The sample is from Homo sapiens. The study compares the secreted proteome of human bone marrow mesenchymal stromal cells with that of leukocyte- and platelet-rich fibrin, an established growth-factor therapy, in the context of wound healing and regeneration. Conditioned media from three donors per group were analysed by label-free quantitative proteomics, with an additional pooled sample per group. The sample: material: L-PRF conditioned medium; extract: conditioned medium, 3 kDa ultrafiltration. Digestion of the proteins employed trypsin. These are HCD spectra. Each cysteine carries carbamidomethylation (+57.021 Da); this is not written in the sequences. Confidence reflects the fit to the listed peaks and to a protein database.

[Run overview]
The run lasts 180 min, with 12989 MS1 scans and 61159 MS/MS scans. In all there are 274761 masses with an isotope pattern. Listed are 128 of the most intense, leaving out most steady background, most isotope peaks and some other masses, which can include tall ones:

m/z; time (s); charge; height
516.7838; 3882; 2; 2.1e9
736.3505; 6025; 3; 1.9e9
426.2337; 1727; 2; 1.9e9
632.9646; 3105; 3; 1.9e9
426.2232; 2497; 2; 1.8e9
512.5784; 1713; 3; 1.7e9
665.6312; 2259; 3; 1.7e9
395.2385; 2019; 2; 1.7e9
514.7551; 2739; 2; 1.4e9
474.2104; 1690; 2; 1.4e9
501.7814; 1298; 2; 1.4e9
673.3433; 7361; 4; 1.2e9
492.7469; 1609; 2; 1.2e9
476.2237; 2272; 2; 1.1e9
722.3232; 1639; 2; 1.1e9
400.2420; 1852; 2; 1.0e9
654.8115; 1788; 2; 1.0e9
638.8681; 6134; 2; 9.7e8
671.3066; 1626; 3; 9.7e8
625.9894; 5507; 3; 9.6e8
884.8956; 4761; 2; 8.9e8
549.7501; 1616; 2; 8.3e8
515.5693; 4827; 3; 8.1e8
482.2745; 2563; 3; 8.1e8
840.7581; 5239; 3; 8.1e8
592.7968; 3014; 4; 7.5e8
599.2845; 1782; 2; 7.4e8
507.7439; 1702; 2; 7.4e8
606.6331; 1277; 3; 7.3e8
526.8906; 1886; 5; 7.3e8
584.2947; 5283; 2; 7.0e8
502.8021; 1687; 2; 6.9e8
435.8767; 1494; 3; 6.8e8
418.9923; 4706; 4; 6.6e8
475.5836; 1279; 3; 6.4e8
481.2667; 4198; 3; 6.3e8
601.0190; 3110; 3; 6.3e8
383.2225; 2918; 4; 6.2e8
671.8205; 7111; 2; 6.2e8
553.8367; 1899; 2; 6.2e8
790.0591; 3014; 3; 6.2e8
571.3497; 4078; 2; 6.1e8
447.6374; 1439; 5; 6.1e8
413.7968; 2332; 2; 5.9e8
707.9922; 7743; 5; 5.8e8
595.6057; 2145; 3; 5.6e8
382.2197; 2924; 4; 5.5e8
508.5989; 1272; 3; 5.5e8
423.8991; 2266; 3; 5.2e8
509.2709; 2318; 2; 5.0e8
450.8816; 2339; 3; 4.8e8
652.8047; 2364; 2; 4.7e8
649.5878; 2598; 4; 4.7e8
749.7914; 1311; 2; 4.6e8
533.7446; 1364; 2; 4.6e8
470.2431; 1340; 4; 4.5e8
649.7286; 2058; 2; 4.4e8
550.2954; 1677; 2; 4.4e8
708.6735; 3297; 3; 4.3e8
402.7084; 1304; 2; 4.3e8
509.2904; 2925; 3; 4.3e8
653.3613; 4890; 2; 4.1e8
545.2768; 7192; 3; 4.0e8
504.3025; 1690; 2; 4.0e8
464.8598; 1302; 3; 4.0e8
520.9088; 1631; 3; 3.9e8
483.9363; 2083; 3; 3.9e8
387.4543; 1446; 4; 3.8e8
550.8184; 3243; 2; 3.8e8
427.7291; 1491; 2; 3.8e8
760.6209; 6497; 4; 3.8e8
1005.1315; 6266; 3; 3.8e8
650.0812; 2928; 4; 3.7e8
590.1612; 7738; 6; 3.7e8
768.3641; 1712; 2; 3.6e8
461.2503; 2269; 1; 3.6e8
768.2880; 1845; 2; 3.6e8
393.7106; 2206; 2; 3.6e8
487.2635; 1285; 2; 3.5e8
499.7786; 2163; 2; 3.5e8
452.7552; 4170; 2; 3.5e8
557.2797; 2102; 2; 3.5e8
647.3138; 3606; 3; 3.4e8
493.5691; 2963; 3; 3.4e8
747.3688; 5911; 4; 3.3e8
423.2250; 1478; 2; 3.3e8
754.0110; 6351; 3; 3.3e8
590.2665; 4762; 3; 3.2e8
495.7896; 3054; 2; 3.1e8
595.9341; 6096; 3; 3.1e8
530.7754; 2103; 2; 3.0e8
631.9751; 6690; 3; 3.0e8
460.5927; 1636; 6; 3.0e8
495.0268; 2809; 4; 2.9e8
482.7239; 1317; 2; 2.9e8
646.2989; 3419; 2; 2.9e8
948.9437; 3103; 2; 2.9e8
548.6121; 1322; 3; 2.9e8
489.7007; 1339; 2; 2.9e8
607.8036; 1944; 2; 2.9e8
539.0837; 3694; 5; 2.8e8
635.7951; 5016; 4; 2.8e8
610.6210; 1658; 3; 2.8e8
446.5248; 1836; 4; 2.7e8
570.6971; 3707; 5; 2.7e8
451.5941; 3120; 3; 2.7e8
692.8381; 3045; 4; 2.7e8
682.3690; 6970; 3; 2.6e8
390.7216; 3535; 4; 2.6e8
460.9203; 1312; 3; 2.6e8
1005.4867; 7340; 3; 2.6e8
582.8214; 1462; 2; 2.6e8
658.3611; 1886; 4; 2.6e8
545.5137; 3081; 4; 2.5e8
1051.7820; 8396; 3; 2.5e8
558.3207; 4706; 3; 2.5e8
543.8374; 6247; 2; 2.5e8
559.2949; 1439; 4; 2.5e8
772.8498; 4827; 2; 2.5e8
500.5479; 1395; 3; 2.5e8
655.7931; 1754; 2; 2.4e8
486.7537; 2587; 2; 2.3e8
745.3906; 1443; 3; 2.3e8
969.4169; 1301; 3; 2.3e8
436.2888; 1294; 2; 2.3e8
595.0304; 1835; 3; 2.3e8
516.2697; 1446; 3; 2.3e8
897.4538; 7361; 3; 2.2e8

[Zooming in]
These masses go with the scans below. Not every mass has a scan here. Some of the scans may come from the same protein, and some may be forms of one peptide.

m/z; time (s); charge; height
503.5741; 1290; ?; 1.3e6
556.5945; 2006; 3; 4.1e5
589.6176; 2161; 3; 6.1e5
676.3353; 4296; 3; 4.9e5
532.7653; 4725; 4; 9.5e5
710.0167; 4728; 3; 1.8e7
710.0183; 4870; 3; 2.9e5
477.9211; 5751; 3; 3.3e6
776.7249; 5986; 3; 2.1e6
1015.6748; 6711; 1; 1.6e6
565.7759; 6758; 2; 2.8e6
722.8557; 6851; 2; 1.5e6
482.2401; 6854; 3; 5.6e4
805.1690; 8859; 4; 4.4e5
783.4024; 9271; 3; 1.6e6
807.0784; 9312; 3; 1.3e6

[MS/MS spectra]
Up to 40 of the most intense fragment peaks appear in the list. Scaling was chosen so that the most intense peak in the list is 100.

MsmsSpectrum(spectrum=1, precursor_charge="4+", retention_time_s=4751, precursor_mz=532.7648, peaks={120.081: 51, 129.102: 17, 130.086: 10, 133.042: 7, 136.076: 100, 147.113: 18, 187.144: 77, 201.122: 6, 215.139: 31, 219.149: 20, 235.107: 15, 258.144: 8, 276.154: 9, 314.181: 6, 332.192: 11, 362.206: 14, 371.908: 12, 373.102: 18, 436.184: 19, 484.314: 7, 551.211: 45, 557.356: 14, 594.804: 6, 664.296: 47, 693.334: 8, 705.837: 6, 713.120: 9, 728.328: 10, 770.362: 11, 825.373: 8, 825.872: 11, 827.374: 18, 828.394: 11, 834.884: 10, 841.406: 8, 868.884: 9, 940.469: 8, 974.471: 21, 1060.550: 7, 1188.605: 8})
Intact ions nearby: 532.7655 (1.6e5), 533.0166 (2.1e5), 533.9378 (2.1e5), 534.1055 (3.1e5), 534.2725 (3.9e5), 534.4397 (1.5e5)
Peak assignments: 147.113 = y1 +K, 276.154 = y2 +E, 436.184 = y3 +C, 551.211 = y4 +D, 664.296 = y5 +I, 827.374 = y6 +Y, 705.837 = y11++, 770.362 = y12++ +E, 215.139 = b2 +TL, 362.206 = b3 +F, 1060.550 = b9, 1188.605 = b10 +Q, 594.804 = b10++, 129.102 = y1-H2O, 130.086 = y1-NH3, 258.144 = y2-H2O, 825.373 = y13-H2O++, 825.872 = y13-NH3++, 187.144 = a2, 120.081 = F immonium, 133.042 = C(cam) immonium, 136.076 = Y immonium
Candidate peptides:
#1 TLFVQEDRAQLYIDCEK [99%]
Protein: Thrombospondin-1 (THBS1, P07996)

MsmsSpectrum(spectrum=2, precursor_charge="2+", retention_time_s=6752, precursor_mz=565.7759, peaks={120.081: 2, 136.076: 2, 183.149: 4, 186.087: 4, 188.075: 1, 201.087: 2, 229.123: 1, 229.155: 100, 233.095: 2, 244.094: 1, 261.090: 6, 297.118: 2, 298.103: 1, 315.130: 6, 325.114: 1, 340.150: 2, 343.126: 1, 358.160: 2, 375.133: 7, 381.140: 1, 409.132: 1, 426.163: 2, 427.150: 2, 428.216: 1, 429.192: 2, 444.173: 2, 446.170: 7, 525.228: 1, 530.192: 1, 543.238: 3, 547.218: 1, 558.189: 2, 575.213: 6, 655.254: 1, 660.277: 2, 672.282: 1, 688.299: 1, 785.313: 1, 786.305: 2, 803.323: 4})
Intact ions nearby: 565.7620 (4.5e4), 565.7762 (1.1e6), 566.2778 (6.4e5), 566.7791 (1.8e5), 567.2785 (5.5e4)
Peak assignments: 229.155 = y2 +PI, 261.090 = b2 +ME, 375.133 = b3 +N, 446.170 = b4 +A, 575.213 = b5 +E, 688.299 = b6 +L, 803.323 = b7 +D, 558.189 = b5-NH3, 785.313 = b7-H2O, 233.095 = a2, 547.218 = a5, 186.087 = int(NA), 201.087 = int(AE), 244.094 = int(EN), 297.118 = int(ENA-H2O), 315.130 = int(ENA), 340.150 = int(ELD-H2O), 358.160 = int(ELD), 428.216 = int(NAEL), 444.173 = int(ENAE)
Candidate peptides:
#1 MENAELDVPI [99%]
Protein: Thrombospondin-1 (THBS1, P07996)

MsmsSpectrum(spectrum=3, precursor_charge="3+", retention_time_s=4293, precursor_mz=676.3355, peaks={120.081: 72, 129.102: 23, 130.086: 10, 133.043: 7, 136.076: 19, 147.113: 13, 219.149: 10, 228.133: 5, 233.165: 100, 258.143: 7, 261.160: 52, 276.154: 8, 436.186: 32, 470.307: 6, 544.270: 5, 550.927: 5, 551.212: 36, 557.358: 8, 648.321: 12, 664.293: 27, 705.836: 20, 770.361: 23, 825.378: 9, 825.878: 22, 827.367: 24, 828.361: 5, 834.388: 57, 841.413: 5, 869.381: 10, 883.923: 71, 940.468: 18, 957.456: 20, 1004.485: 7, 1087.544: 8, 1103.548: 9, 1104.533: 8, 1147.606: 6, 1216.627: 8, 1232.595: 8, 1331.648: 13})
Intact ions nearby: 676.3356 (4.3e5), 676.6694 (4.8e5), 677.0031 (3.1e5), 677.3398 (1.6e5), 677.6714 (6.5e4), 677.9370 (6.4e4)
Against scan 1, the neutral mass is about 101.05 Da lighter. Shared peaks include that scan's y1, y2, y3, y4, y5, y6, y11++ and y12++. Moved by the same mass: that scan's b3 to 261.160 (b2 here), b10 to 1087.544 (b9 here).
Peak assignments: 147.113 = y1 +K, 276.154 = y2 +E, 436.186 = y3 +C, 551.212 = y4 +D, 664.293 = y5 +I, 827.367 = y6 +Y, 648.321 = y10++, 705.836 = y11++ +D, 770.361 = y12++ +E, 834.388 = y13++ +Q, 883.923 = y14++ +V, 957.456 = y15++ +F, 261.160 = b2 +LF, 1087.544 = b9, 129.102 = y1-H2O, 130.086 = y1-NH3, 258.143 = y2-H2O, 825.378 = y13-H2O++, 825.878 = y13-NH3++, 233.165 = a2, 228.133 = int(VQ), 120.081 = F immonium, 133.043 = C(cam) immonium, 136.076 = Y immonium
Candidate peptides:
#1 LFVQEDRAQLYIDCEK [99%]
Protein: Thrombospondin-1 (THBS1, P07996)

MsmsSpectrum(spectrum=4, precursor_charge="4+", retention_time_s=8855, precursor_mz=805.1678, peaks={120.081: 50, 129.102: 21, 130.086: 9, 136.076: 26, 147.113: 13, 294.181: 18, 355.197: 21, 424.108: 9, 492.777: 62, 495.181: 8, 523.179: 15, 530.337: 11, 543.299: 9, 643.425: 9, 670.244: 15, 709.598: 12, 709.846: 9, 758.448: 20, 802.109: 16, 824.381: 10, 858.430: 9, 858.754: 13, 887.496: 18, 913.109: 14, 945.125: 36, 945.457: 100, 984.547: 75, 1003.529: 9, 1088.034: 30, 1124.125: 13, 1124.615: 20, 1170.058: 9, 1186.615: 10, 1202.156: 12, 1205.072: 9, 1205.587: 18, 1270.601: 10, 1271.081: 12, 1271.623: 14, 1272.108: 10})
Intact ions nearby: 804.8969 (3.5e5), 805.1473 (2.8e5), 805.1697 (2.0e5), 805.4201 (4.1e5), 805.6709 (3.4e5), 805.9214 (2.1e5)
Peak assignments: 147.113 = y1 +K, 530.337 = y4 +LRN, 643.425 = y5 +I, 758.448 = y6 +D, 887.496 = y7 +E, 984.547 = y8 +P, 492.777 = y8++, 543.299 = y9++ +T, 1003.529 = y17++, 1124.125 = y19++ +LQ, 1202.156 = y21++ +GV, 129.102 = y1-H2O, 130.086 = y1-NH3, 523.179 = b6-NH3, 670.244 = b7-NH3, 120.081 = F immonium
Candidate peptides:
#1 GGVN[Ammonia-loss]DNFQGVLQNVRFVFGTTPEDILRNK [20%]
#2 GGVNDN[Ammonia-loss]FQGVLQNVRFVFGTTPEDILRNK [20%]
Protein: Thrombospondin-1 (THBS1, P07996), if the peptide is right

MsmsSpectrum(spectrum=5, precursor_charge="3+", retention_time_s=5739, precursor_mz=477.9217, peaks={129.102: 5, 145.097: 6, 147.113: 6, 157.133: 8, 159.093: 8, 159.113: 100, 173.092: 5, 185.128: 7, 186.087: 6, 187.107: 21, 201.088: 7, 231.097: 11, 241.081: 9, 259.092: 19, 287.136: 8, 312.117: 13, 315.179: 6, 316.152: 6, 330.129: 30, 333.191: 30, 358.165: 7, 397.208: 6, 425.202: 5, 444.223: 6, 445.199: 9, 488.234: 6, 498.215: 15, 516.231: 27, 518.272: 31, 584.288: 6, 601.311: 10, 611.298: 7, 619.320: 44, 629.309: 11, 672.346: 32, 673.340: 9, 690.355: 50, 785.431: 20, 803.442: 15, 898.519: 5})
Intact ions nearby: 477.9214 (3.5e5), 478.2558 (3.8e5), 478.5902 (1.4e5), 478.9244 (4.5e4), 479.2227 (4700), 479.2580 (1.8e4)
Peak assignments: 147.113 = y1 +K, 333.191 = y2 +W, 518.272 = y4 +GQ, 619.320 = y5 +T, 690.355 = y6 +A, 803.442 = y7 +L, 187.107 = b2 +SV, 316.152 = b3 +E, 445.199 = b4 +E, 516.231 = b5 +A, 629.309 = b6 +L, 129.102 = y1-H2O, 444.223 = y3-NH3, 601.311 = y5-H2O, 672.346 = y6-H2O, 673.340 = y6-NH3, 785.431 = y7-H2O, 898.519 = y8-H2O, 498.215 = b5-H2O, 611.298 = b6-H2O, 159.113 = a2, 488.234 = a5, 145.097 = int(AT-CO), 157.133 = int(AL-CO), 173.092 = int(AT), 185.128 = int(AL), 186.087 = int(GQ), 201.088 = int(EA), 231.097 = int(EE-CO), 241.081 = int(EE-H2O), 259.092 = int(EE), 287.136 = int(TGQ), 312.117 = int(EEA-H2O), 330.129 = int(EEA), 159.093 = W immonium
Candidate peptides:
#1 SVEEALLATGQWK [99%]
Protein: Thrombospondin-1 (THBS1, P07996)

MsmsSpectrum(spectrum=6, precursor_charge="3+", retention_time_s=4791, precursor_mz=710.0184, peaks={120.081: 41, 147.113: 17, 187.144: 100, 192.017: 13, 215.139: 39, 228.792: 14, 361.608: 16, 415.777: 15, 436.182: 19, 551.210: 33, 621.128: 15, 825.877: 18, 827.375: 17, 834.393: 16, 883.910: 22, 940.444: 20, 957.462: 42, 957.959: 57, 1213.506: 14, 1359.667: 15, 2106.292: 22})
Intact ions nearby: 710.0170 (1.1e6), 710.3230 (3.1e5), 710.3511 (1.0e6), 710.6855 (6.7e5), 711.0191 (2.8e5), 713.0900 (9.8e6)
Same neutral mass as scan 1, at another charge. Shared peaks include that scan's b2, y1, y3, y4 and y6.
Peak assignments: 147.113 = y1 +K, 436.182 = y3 +CE, 551.210 = y4 +D, 827.375 = y6 +YI, 940.444 = y7 +L, 834.393 = y13++, 883.910 = y14++ +V, 957.462 = y15++ +F, 215.139 = b2 +TL, 825.877 = y13-NH3++, 187.144 = a2, 120.081 = F immonium, 957.959 = y15++ isotope
Candidate peptides:
#1 TLFVQEDRAQLYIDCEK [99%]
Protein: Thrombospondin-1 (THBS1, P07996)

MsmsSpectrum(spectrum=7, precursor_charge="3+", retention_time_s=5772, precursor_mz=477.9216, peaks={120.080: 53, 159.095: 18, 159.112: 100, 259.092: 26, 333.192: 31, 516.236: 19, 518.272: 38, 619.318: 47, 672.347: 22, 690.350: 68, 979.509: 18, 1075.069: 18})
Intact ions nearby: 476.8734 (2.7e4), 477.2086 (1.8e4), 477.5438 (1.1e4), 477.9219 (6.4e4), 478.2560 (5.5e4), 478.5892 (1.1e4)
The same precursor as scan 5. Recurring here: scan 5's b5, y2, y4, y5 and y6.
Peak assignments: 333.192 = y2 +WK, 518.272 = y4 +GQ, 619.318 = y5 +T, 690.350 = y6 +A, 516.236 = b5, 672.347 = y6-H2O, 159.112 = a2, 259.092 = int(EE)
Candidate peptides:
#1 SVEEALLATGQWK [90%]
Protein: Thrombospondin-1 (THBS1, P07996)

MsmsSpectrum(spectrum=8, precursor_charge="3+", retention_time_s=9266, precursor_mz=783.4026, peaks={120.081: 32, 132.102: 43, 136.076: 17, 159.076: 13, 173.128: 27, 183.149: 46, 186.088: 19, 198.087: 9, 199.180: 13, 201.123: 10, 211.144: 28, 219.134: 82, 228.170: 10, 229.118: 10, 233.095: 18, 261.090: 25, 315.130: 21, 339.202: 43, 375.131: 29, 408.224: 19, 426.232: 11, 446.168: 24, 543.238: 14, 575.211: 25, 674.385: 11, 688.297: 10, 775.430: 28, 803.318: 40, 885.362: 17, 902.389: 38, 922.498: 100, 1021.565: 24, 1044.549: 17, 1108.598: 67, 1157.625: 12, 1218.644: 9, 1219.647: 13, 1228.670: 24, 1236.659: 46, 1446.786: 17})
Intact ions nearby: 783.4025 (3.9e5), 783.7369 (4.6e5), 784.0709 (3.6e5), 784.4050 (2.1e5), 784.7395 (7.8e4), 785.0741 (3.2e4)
Against scan 2, the neutral mass is about 1217.65 Da heavier. Shared peaks include scan 2's b2, b3, b4, b5, b6 and b7. Moved by the same mass: scan 2's y2 to 1446.786 (y13 here).
Peak assignments: 132.102 = y1 +I, 219.134 = y2 +S, 674.385 = y6, 775.430 = y7 +T, 922.498 = y8 +F, 1021.565 = y9 +V, 1108.598 = y10 +S, 1236.659 = y11 +Q, 1446.786 = y13 +PI, 1044.549 = y19++, 261.090 = b2 +ME, 375.131 = b3 +N, 446.168 = b4 +A, 575.211 = b5 +E, 688.297 = b6 +L, 803.318 = b7 +D, 902.389 = b8 +V, 201.123 = y2-H2O, 1218.644 = y11-H2O, 885.362 = b8-NH3, 233.095 = a2, 159.076 = int(AS), 183.149 = int(PI-CO), 186.088 = int(NA), 211.144 = int(PI), 229.118 = int(LD), 315.130 = int(ENA), 339.202 = int(PIQ), 426.232 = int(PIQS), 120.081 = F immonium, 1219.647 = y11-H2O isotope
Candidate peptides:
#1 MENAELDVPIQSVFTRDLASI [99%]
Protein: Thrombospondin-1 (THBS1, P07996)

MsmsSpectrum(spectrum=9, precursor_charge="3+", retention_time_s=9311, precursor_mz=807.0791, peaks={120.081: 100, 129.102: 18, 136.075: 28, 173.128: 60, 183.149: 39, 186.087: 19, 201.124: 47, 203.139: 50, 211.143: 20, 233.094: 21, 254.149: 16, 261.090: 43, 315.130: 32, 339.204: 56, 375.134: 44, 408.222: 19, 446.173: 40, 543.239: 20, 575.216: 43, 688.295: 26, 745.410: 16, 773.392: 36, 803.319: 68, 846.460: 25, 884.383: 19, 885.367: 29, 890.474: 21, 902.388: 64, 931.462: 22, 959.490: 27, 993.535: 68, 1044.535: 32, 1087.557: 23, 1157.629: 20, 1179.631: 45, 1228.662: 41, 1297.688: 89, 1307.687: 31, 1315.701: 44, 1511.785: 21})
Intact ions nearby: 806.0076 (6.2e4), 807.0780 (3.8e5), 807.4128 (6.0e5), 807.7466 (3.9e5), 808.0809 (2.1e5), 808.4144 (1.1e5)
Against scan 8, this peptide measures about 71.03 Da heavier. Recurring here: scan 8's b2, b3, b4, b5, b6, b7 and b8. Shifted by that mass: that scan's y6 to 745.410 (y7 here), y7 to 846.460 (y8 here), y8 to 993.535 (y9 here), y10 to 1179.631 (y11 here), y11 to 1307.687 (y12 here).
Peak assignments: 203.139 = y2 +IA, 745.410 = y7, 846.460 = y8 +T, 993.535 = y9 +F, 1179.631 = y11 +SV, 1307.687 = y12 +Q, 261.090 = b2 +ME, 375.134 = b3 +N, 446.173 = b4 +A, 575.216 = b5 +E, 688.295 = b6 +L, 803.319 = b7 +D, 902.388 = b8 +V, 884.383 = b8-H2O, 885.367 = b8-NH3, 233.094 = a2, 173.128 = int(SI-CO), 183.149 = int(PI-CO), 186.087 = int(NA), 201.124 = int(SI), 211.143 = int(PI), 315.130 = int(ENA), 339.204 = int(PIQ), 120.081 = F immonium
Candidate peptides:
#1 MENAELDVPIQSVFTRDLASIA [99%]
Protein: Thrombospondin-1 (THBS1, P07996)

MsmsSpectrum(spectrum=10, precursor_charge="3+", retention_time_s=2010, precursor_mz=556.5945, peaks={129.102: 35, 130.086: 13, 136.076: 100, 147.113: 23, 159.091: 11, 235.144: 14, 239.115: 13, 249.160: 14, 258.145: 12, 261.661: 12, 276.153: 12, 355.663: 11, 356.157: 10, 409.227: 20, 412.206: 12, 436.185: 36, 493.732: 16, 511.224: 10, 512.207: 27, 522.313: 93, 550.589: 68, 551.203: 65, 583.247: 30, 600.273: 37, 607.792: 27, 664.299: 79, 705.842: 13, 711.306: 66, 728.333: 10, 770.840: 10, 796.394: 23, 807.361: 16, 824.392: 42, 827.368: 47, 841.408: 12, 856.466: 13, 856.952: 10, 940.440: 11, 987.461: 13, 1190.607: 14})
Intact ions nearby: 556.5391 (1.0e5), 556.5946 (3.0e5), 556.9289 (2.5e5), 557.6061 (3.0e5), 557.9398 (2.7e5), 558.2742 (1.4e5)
Compared with scan 3, this peptide measures about 359.22 Da lighter. Shared peaks include scan 3's y1, y2, y3, y4, y5, y6 and y11++. Shifted by that mass: that scan's b9 to 728.333 (b6 here).
Peak assignments: 147.113 = y1 +K, 276.153 = y2 +E, 436.185 = y3 +C, 551.203 = y4 +D, 664.299 = y5 +I, 827.368 = y6 +Y, 940.440 = y7 +L, 705.842 = y11++, 600.273 = b5, 728.333 = b6 +Q, 841.408 = b7 +L, 129.102 = y1-H2O, 130.086 = y1-NH3, 258.145 = y2-H2O, 511.224 = b4-H2O, 512.207 = b4-NH3, 583.247 = b5-NH3, 711.306 = b6-NH3, 355.663 = b6-H2O++, 356.157 = b6-NH3++, 824.392 = b7-NH3, 412.206 = b7-H2O++, 987.461 = b8-NH3, 493.732 = b8-H2O++, 607.792 = b10-H2O++, 550.589 = p-H2O+++, 136.076 = Y immonium
Candidate peptides:
#1 QEDRAQLYIDCEK [99%]
Protein: Thrombospondin-1 (THBS1, P07996)

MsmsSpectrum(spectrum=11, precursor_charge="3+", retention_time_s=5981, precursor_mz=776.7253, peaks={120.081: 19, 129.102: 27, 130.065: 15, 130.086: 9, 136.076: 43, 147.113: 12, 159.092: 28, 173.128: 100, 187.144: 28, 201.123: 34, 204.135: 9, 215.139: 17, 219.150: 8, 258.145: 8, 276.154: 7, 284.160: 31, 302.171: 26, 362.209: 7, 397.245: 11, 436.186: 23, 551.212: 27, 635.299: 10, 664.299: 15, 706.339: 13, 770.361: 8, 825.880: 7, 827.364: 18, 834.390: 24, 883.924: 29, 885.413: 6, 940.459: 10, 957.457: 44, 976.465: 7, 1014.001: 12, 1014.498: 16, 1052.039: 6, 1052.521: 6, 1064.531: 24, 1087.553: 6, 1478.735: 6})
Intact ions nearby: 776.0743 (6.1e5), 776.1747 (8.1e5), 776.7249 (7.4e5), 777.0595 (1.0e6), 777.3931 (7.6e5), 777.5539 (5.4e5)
Relative to scan 6, the neutral mass is about 200.12 Da heavier. The peaks in common include scan 6's y1, y3, y4, y6, y13++, y14++ and y15++.
Peak assignments: 147.113 = y1 +K, 276.154 = y2 +E, 436.186 = y3 +C, 551.212 = y4 +D, 664.299 = y5 +I, 827.364 = y6 +Y, 770.361 = y12++, 834.390 = y13++ +Q, 883.924 = y14++ +V, 957.457 = y15++ +F, 1014.001 = y16++ +L, 1064.531 = y17++ +T, 201.123 = b2 +SI, 302.171 = b3 +T, 129.102 = y1-H2O, 130.086 = y1-NH3, 258.145 = y2-H2O, 825.880 = y13-NH3++, 284.160 = b3-H2O, 397.245 = b4-H2O, 173.128 = a2, 187.144 = int(IT-CO), 215.139 = int(IT), 362.209 = int(TLF), 120.081 = F immonium, 136.076 = Y immonium, 1014.498 = y16++ isotope
Candidate peptides:
#1 SITLFVQEDRAQLYIDCEK [99%]
Protein: Thrombospondin-1 (THBS1, P07996)

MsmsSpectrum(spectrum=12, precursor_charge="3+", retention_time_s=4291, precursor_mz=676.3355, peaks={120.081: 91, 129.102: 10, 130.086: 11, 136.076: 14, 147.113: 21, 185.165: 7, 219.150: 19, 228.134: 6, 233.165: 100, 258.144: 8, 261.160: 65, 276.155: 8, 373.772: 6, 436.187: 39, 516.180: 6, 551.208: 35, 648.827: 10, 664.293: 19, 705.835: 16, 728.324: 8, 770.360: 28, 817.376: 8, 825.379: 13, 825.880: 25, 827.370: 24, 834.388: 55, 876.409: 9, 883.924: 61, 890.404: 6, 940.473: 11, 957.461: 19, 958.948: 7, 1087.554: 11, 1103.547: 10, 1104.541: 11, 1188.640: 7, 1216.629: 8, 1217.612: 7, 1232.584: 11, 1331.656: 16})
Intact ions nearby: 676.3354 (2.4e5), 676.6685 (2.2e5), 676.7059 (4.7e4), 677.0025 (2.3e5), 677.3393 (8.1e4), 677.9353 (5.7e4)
The same precursor as scan 3 and at about the same time. The peaks in common include scan 3's y4, y5, y6, y11++, y12++, y13++, y14++ and y15++.
Peak assignments: 147.113 = y1 +K, 276.155 = y2 +E, 436.187 = y3 +C, 551.208 = y4 +D, 664.293 = y5 +I, 827.370 = y6 +Y, 705.835 = y11++, 770.360 = y12++ +E, 834.388 = y13++ +Q, 883.924 = y14++ +V, 957.461 = y15++ +F, 261.160 = b2 +LF, 1087.554 = b9, 876.409 = b14++, 129.102 = y1-H2O, 130.086 = y1-NH3, 258.144 = y2-H2O, 825.379 = y13-H2O++, 825.880 = y13-NH3++, 233.165 = a2, 228.134 = int(VQ), 120.081 = F immonium, 136.076 = Y immonium
Candidate peptides:
#1 LFVQEDRAQLYIDCEK [99%]
Protein: Thrombospondin-1 (THBS1, P07996)

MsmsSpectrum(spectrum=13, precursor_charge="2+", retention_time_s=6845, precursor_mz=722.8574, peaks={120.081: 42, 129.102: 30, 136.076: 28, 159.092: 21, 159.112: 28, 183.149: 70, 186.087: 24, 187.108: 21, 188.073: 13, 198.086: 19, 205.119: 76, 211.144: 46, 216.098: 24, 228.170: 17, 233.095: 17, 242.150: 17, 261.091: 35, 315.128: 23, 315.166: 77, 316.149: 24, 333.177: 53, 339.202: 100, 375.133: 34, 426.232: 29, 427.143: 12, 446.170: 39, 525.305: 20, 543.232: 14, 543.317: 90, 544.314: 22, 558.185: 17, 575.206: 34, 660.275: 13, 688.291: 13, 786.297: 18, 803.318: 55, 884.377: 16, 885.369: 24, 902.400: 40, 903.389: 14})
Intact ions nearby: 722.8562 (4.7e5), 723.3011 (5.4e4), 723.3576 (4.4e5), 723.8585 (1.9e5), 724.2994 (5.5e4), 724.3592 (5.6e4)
Compared with scan 2, the neutral mass is about 314.16 Da heavier. Recurring here: that scan's b2, b3, b4, b5, b6 and b7. Shifted by that mass: that scan's y2 to 543.317 (y5 here).
Peak assignments: 205.119 = y2 +SV, 333.177 = y3 +Q, 543.317 = y5 +PI, 261.091 = b2 +ME, 375.133 = b3 +N, 446.170 = b4 +A, 575.206 = b5 +E, 688.291 = b6 +L, 803.318 = b7 +D, 902.400 = b8 +V, 187.108 = y2-H2O, 315.166 = y3-H2O, 316.149 = y3-NH3, 525.305 = y5-H2O, 558.185 = b5-NH3, 786.297 = b7-NH3, 884.377 = b8-H2O, 885.369 = b8-NH3, 233.095 = a2, 183.149 = int(PI-CO), 186.087 = int(NA), 198.086 = int(QS-H2O), 211.144 = int(PI), 216.098 = int(QS), 242.150 = int(IQ), 315.128 = int(ENA), 339.202 = int(PIQ), 426.232 = int(PIQS)
Candidate peptides:
#1 MENAELDVPIQSV [99%]
Protein: Thrombospondin-1 (THBS1, P07996)

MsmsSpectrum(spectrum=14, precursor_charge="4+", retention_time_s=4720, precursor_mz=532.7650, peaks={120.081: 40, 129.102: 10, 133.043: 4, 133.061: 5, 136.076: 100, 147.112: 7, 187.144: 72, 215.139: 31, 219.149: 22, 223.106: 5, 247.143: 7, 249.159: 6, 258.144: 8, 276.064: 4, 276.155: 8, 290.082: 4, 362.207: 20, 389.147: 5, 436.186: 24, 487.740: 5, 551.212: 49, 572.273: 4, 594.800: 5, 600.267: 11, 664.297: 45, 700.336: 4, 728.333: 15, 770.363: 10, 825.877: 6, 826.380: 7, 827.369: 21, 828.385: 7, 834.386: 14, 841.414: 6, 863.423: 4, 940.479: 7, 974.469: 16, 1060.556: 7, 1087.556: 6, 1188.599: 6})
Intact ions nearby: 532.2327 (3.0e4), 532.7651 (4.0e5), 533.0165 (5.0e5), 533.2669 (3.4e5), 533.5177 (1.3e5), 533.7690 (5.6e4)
Same precursor as scan 1. Shared peaks include that scan's b10, b10++, y1, y2, y3, y4, y5 and y12++.
Peak assignments: 147.112 = y1 +K, 276.155 = y2 +E, 436.186 = y3 +C, 551.212 = y4 +D, 664.297 = y5 +I, 770.363 = y12++, 834.386 = y13++ +Q, 215.139 = b2 +TL, 362.207 = b3 +F, 1188.599 = b10, 594.800 = b10++, 129.102 = y1-H2O, 258.144 = y2-H2O, 825.877 = y13-NH3++, 187.144 = a2, 219.149 = int(FV-CO), 247.143 = int(FV), 276.064 = int(DC), 290.082 = int(CE), 389.147 = int(IDC), 120.081 = F immonium, 133.043 = C(cam) immonium, 136.076 = Y immonium, 826.380 = y13-NH3++ isotope
Candidate peptides:
#1 TLFVQEDRAQLYIDCEK [99%]
Protein: Thrombospondin-1 (THBS1, P07996)

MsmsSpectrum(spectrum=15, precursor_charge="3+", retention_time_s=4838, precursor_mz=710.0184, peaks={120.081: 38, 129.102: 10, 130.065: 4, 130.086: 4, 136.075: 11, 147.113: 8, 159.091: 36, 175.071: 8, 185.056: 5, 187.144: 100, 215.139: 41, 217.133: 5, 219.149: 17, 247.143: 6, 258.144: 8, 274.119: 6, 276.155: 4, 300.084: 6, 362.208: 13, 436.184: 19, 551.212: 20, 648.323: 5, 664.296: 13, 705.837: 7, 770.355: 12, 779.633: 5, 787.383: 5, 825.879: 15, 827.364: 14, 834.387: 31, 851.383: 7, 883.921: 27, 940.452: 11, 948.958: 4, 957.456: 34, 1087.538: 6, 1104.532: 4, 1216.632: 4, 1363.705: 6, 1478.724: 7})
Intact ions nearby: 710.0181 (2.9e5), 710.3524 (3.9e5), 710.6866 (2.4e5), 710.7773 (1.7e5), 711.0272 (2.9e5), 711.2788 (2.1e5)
Same precursor as scan 6. Shared peaks include scan 6's y1, y3, y4, y6, y7, y13++, y14++ and y15++.
Peak assignments: 147.113 = y1 +K, 276.155 = y2 +E, 436.184 = y3 +C, 551.212 = y4 +D, 664.296 = y5 +I, 827.364 = y6 +Y, 940.452 = y7 +L, 648.323 = y10++ +RAQ, 705.837 = y11++ +D, 770.355 = y12++ +E, 834.387 = y13++ +Q, 883.921 = y14++ +V, 957.456 = y15++ +F, 215.139 = b2 +TL, 362.208 = b3 +F, 129.102 = y1-H2O, 130.086 = y1-NH3, 258.144 = y2-H2O, 825.879 = y13-NH3++, 187.144 = a2, 219.149 = int(FV-CO), 247.143 = int(FV), 120.081 = F immonium, 136.075 = Y immonium
Candidate peptides:
#1 TLFVQEDRAQLYIDCEK [99%]
Protein: Thrombospondin-1 (THBS1, P07996)

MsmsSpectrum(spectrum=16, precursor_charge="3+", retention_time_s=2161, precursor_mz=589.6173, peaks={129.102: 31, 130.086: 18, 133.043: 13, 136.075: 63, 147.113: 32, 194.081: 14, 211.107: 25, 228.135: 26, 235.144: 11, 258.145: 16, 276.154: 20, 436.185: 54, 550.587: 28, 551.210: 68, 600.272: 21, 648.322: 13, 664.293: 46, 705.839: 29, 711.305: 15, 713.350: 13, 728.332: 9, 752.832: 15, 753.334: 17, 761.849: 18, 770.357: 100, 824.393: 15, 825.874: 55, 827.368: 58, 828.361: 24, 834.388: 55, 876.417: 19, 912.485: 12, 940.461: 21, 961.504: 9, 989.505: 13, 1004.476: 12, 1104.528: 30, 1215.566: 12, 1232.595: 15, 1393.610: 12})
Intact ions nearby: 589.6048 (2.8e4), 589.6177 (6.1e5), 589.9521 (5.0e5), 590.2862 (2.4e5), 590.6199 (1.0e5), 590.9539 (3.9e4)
Against scan 10, this peptide measures about 99.07 Da heavier. Shared peaks include scan 10's y1, y2, y3, y4, y5, y6, y7 and y11++.
Peak assignments: 147.113 = y1 +K, 276.154 = y2 +E, 436.185 = y3 +C, 551.210 = y4 +D, 664.293 = y5 +I, 827.368 = y6 +Y, 940.461 = y7 +L, 648.322 = y10++ +RAQ, 705.839 = y11++ +D, 770.357 = y12++ +E, 834.388 = y13++ +Q, 228.135 = b2 +VQ, 129.102 = y1-H2O, 130.086 = y1-NH3, 258.145 = y2-H2O, 761.849 = y12-NH3++, 825.874 = y13-NH3++, 211.107 = b2-NH3, 133.043 = C(cam) immonium, 136.075 = Y immonium
Candidate peptides:
#1 VQEDRAQLYIDCEK [99%]
Protein: Thrombospondin-1 (THBS1, P07996)

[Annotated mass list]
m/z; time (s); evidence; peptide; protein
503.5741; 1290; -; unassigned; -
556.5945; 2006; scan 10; QEDRAQLYIDCEK; THBS1
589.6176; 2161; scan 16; VQEDRAQLYIDCEK; THBS1
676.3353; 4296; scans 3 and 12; LFVQEDRAQLYIDCEK; THBS1
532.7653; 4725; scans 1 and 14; TLFVQEDRAQLYIDCEK; THBS1
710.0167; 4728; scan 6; TLFVQEDRAQLYIDCEK; THBS1
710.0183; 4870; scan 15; TLFVQEDRAQLYIDCEK; THBS1
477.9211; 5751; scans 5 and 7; SVEEALLATGQWK; THBS1
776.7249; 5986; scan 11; SITLFVQEDRAQLYIDCEK; THBS1
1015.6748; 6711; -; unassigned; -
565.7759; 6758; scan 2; MENAELDVPI; THBS1
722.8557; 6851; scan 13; MENAELDVPIQSV; THBS1
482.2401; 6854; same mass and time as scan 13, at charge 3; MENAELDVPIQSV; THBS1
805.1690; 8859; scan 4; GGVN[Ammonia-loss]DNFQGVLQNVRFVFGTTPEDILRNK (only a guess); THBS1, if the peptide is right
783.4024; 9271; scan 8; MENAELDVPIQSVFTRDLASI; THBS1
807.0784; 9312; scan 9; MENAELDVPIQSVFTRDLASIA; THBS1

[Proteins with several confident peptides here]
- Scans 1, 2, 3, 5, 6, 7, 8, 9, 10, 11, 12, 13, 14, 15 and 16: 10 peptides of Thrombospondin-1 (THBS1, P07996). These scans cover residues 142-195 of its 1170 residues. Scan 4 may belong here too.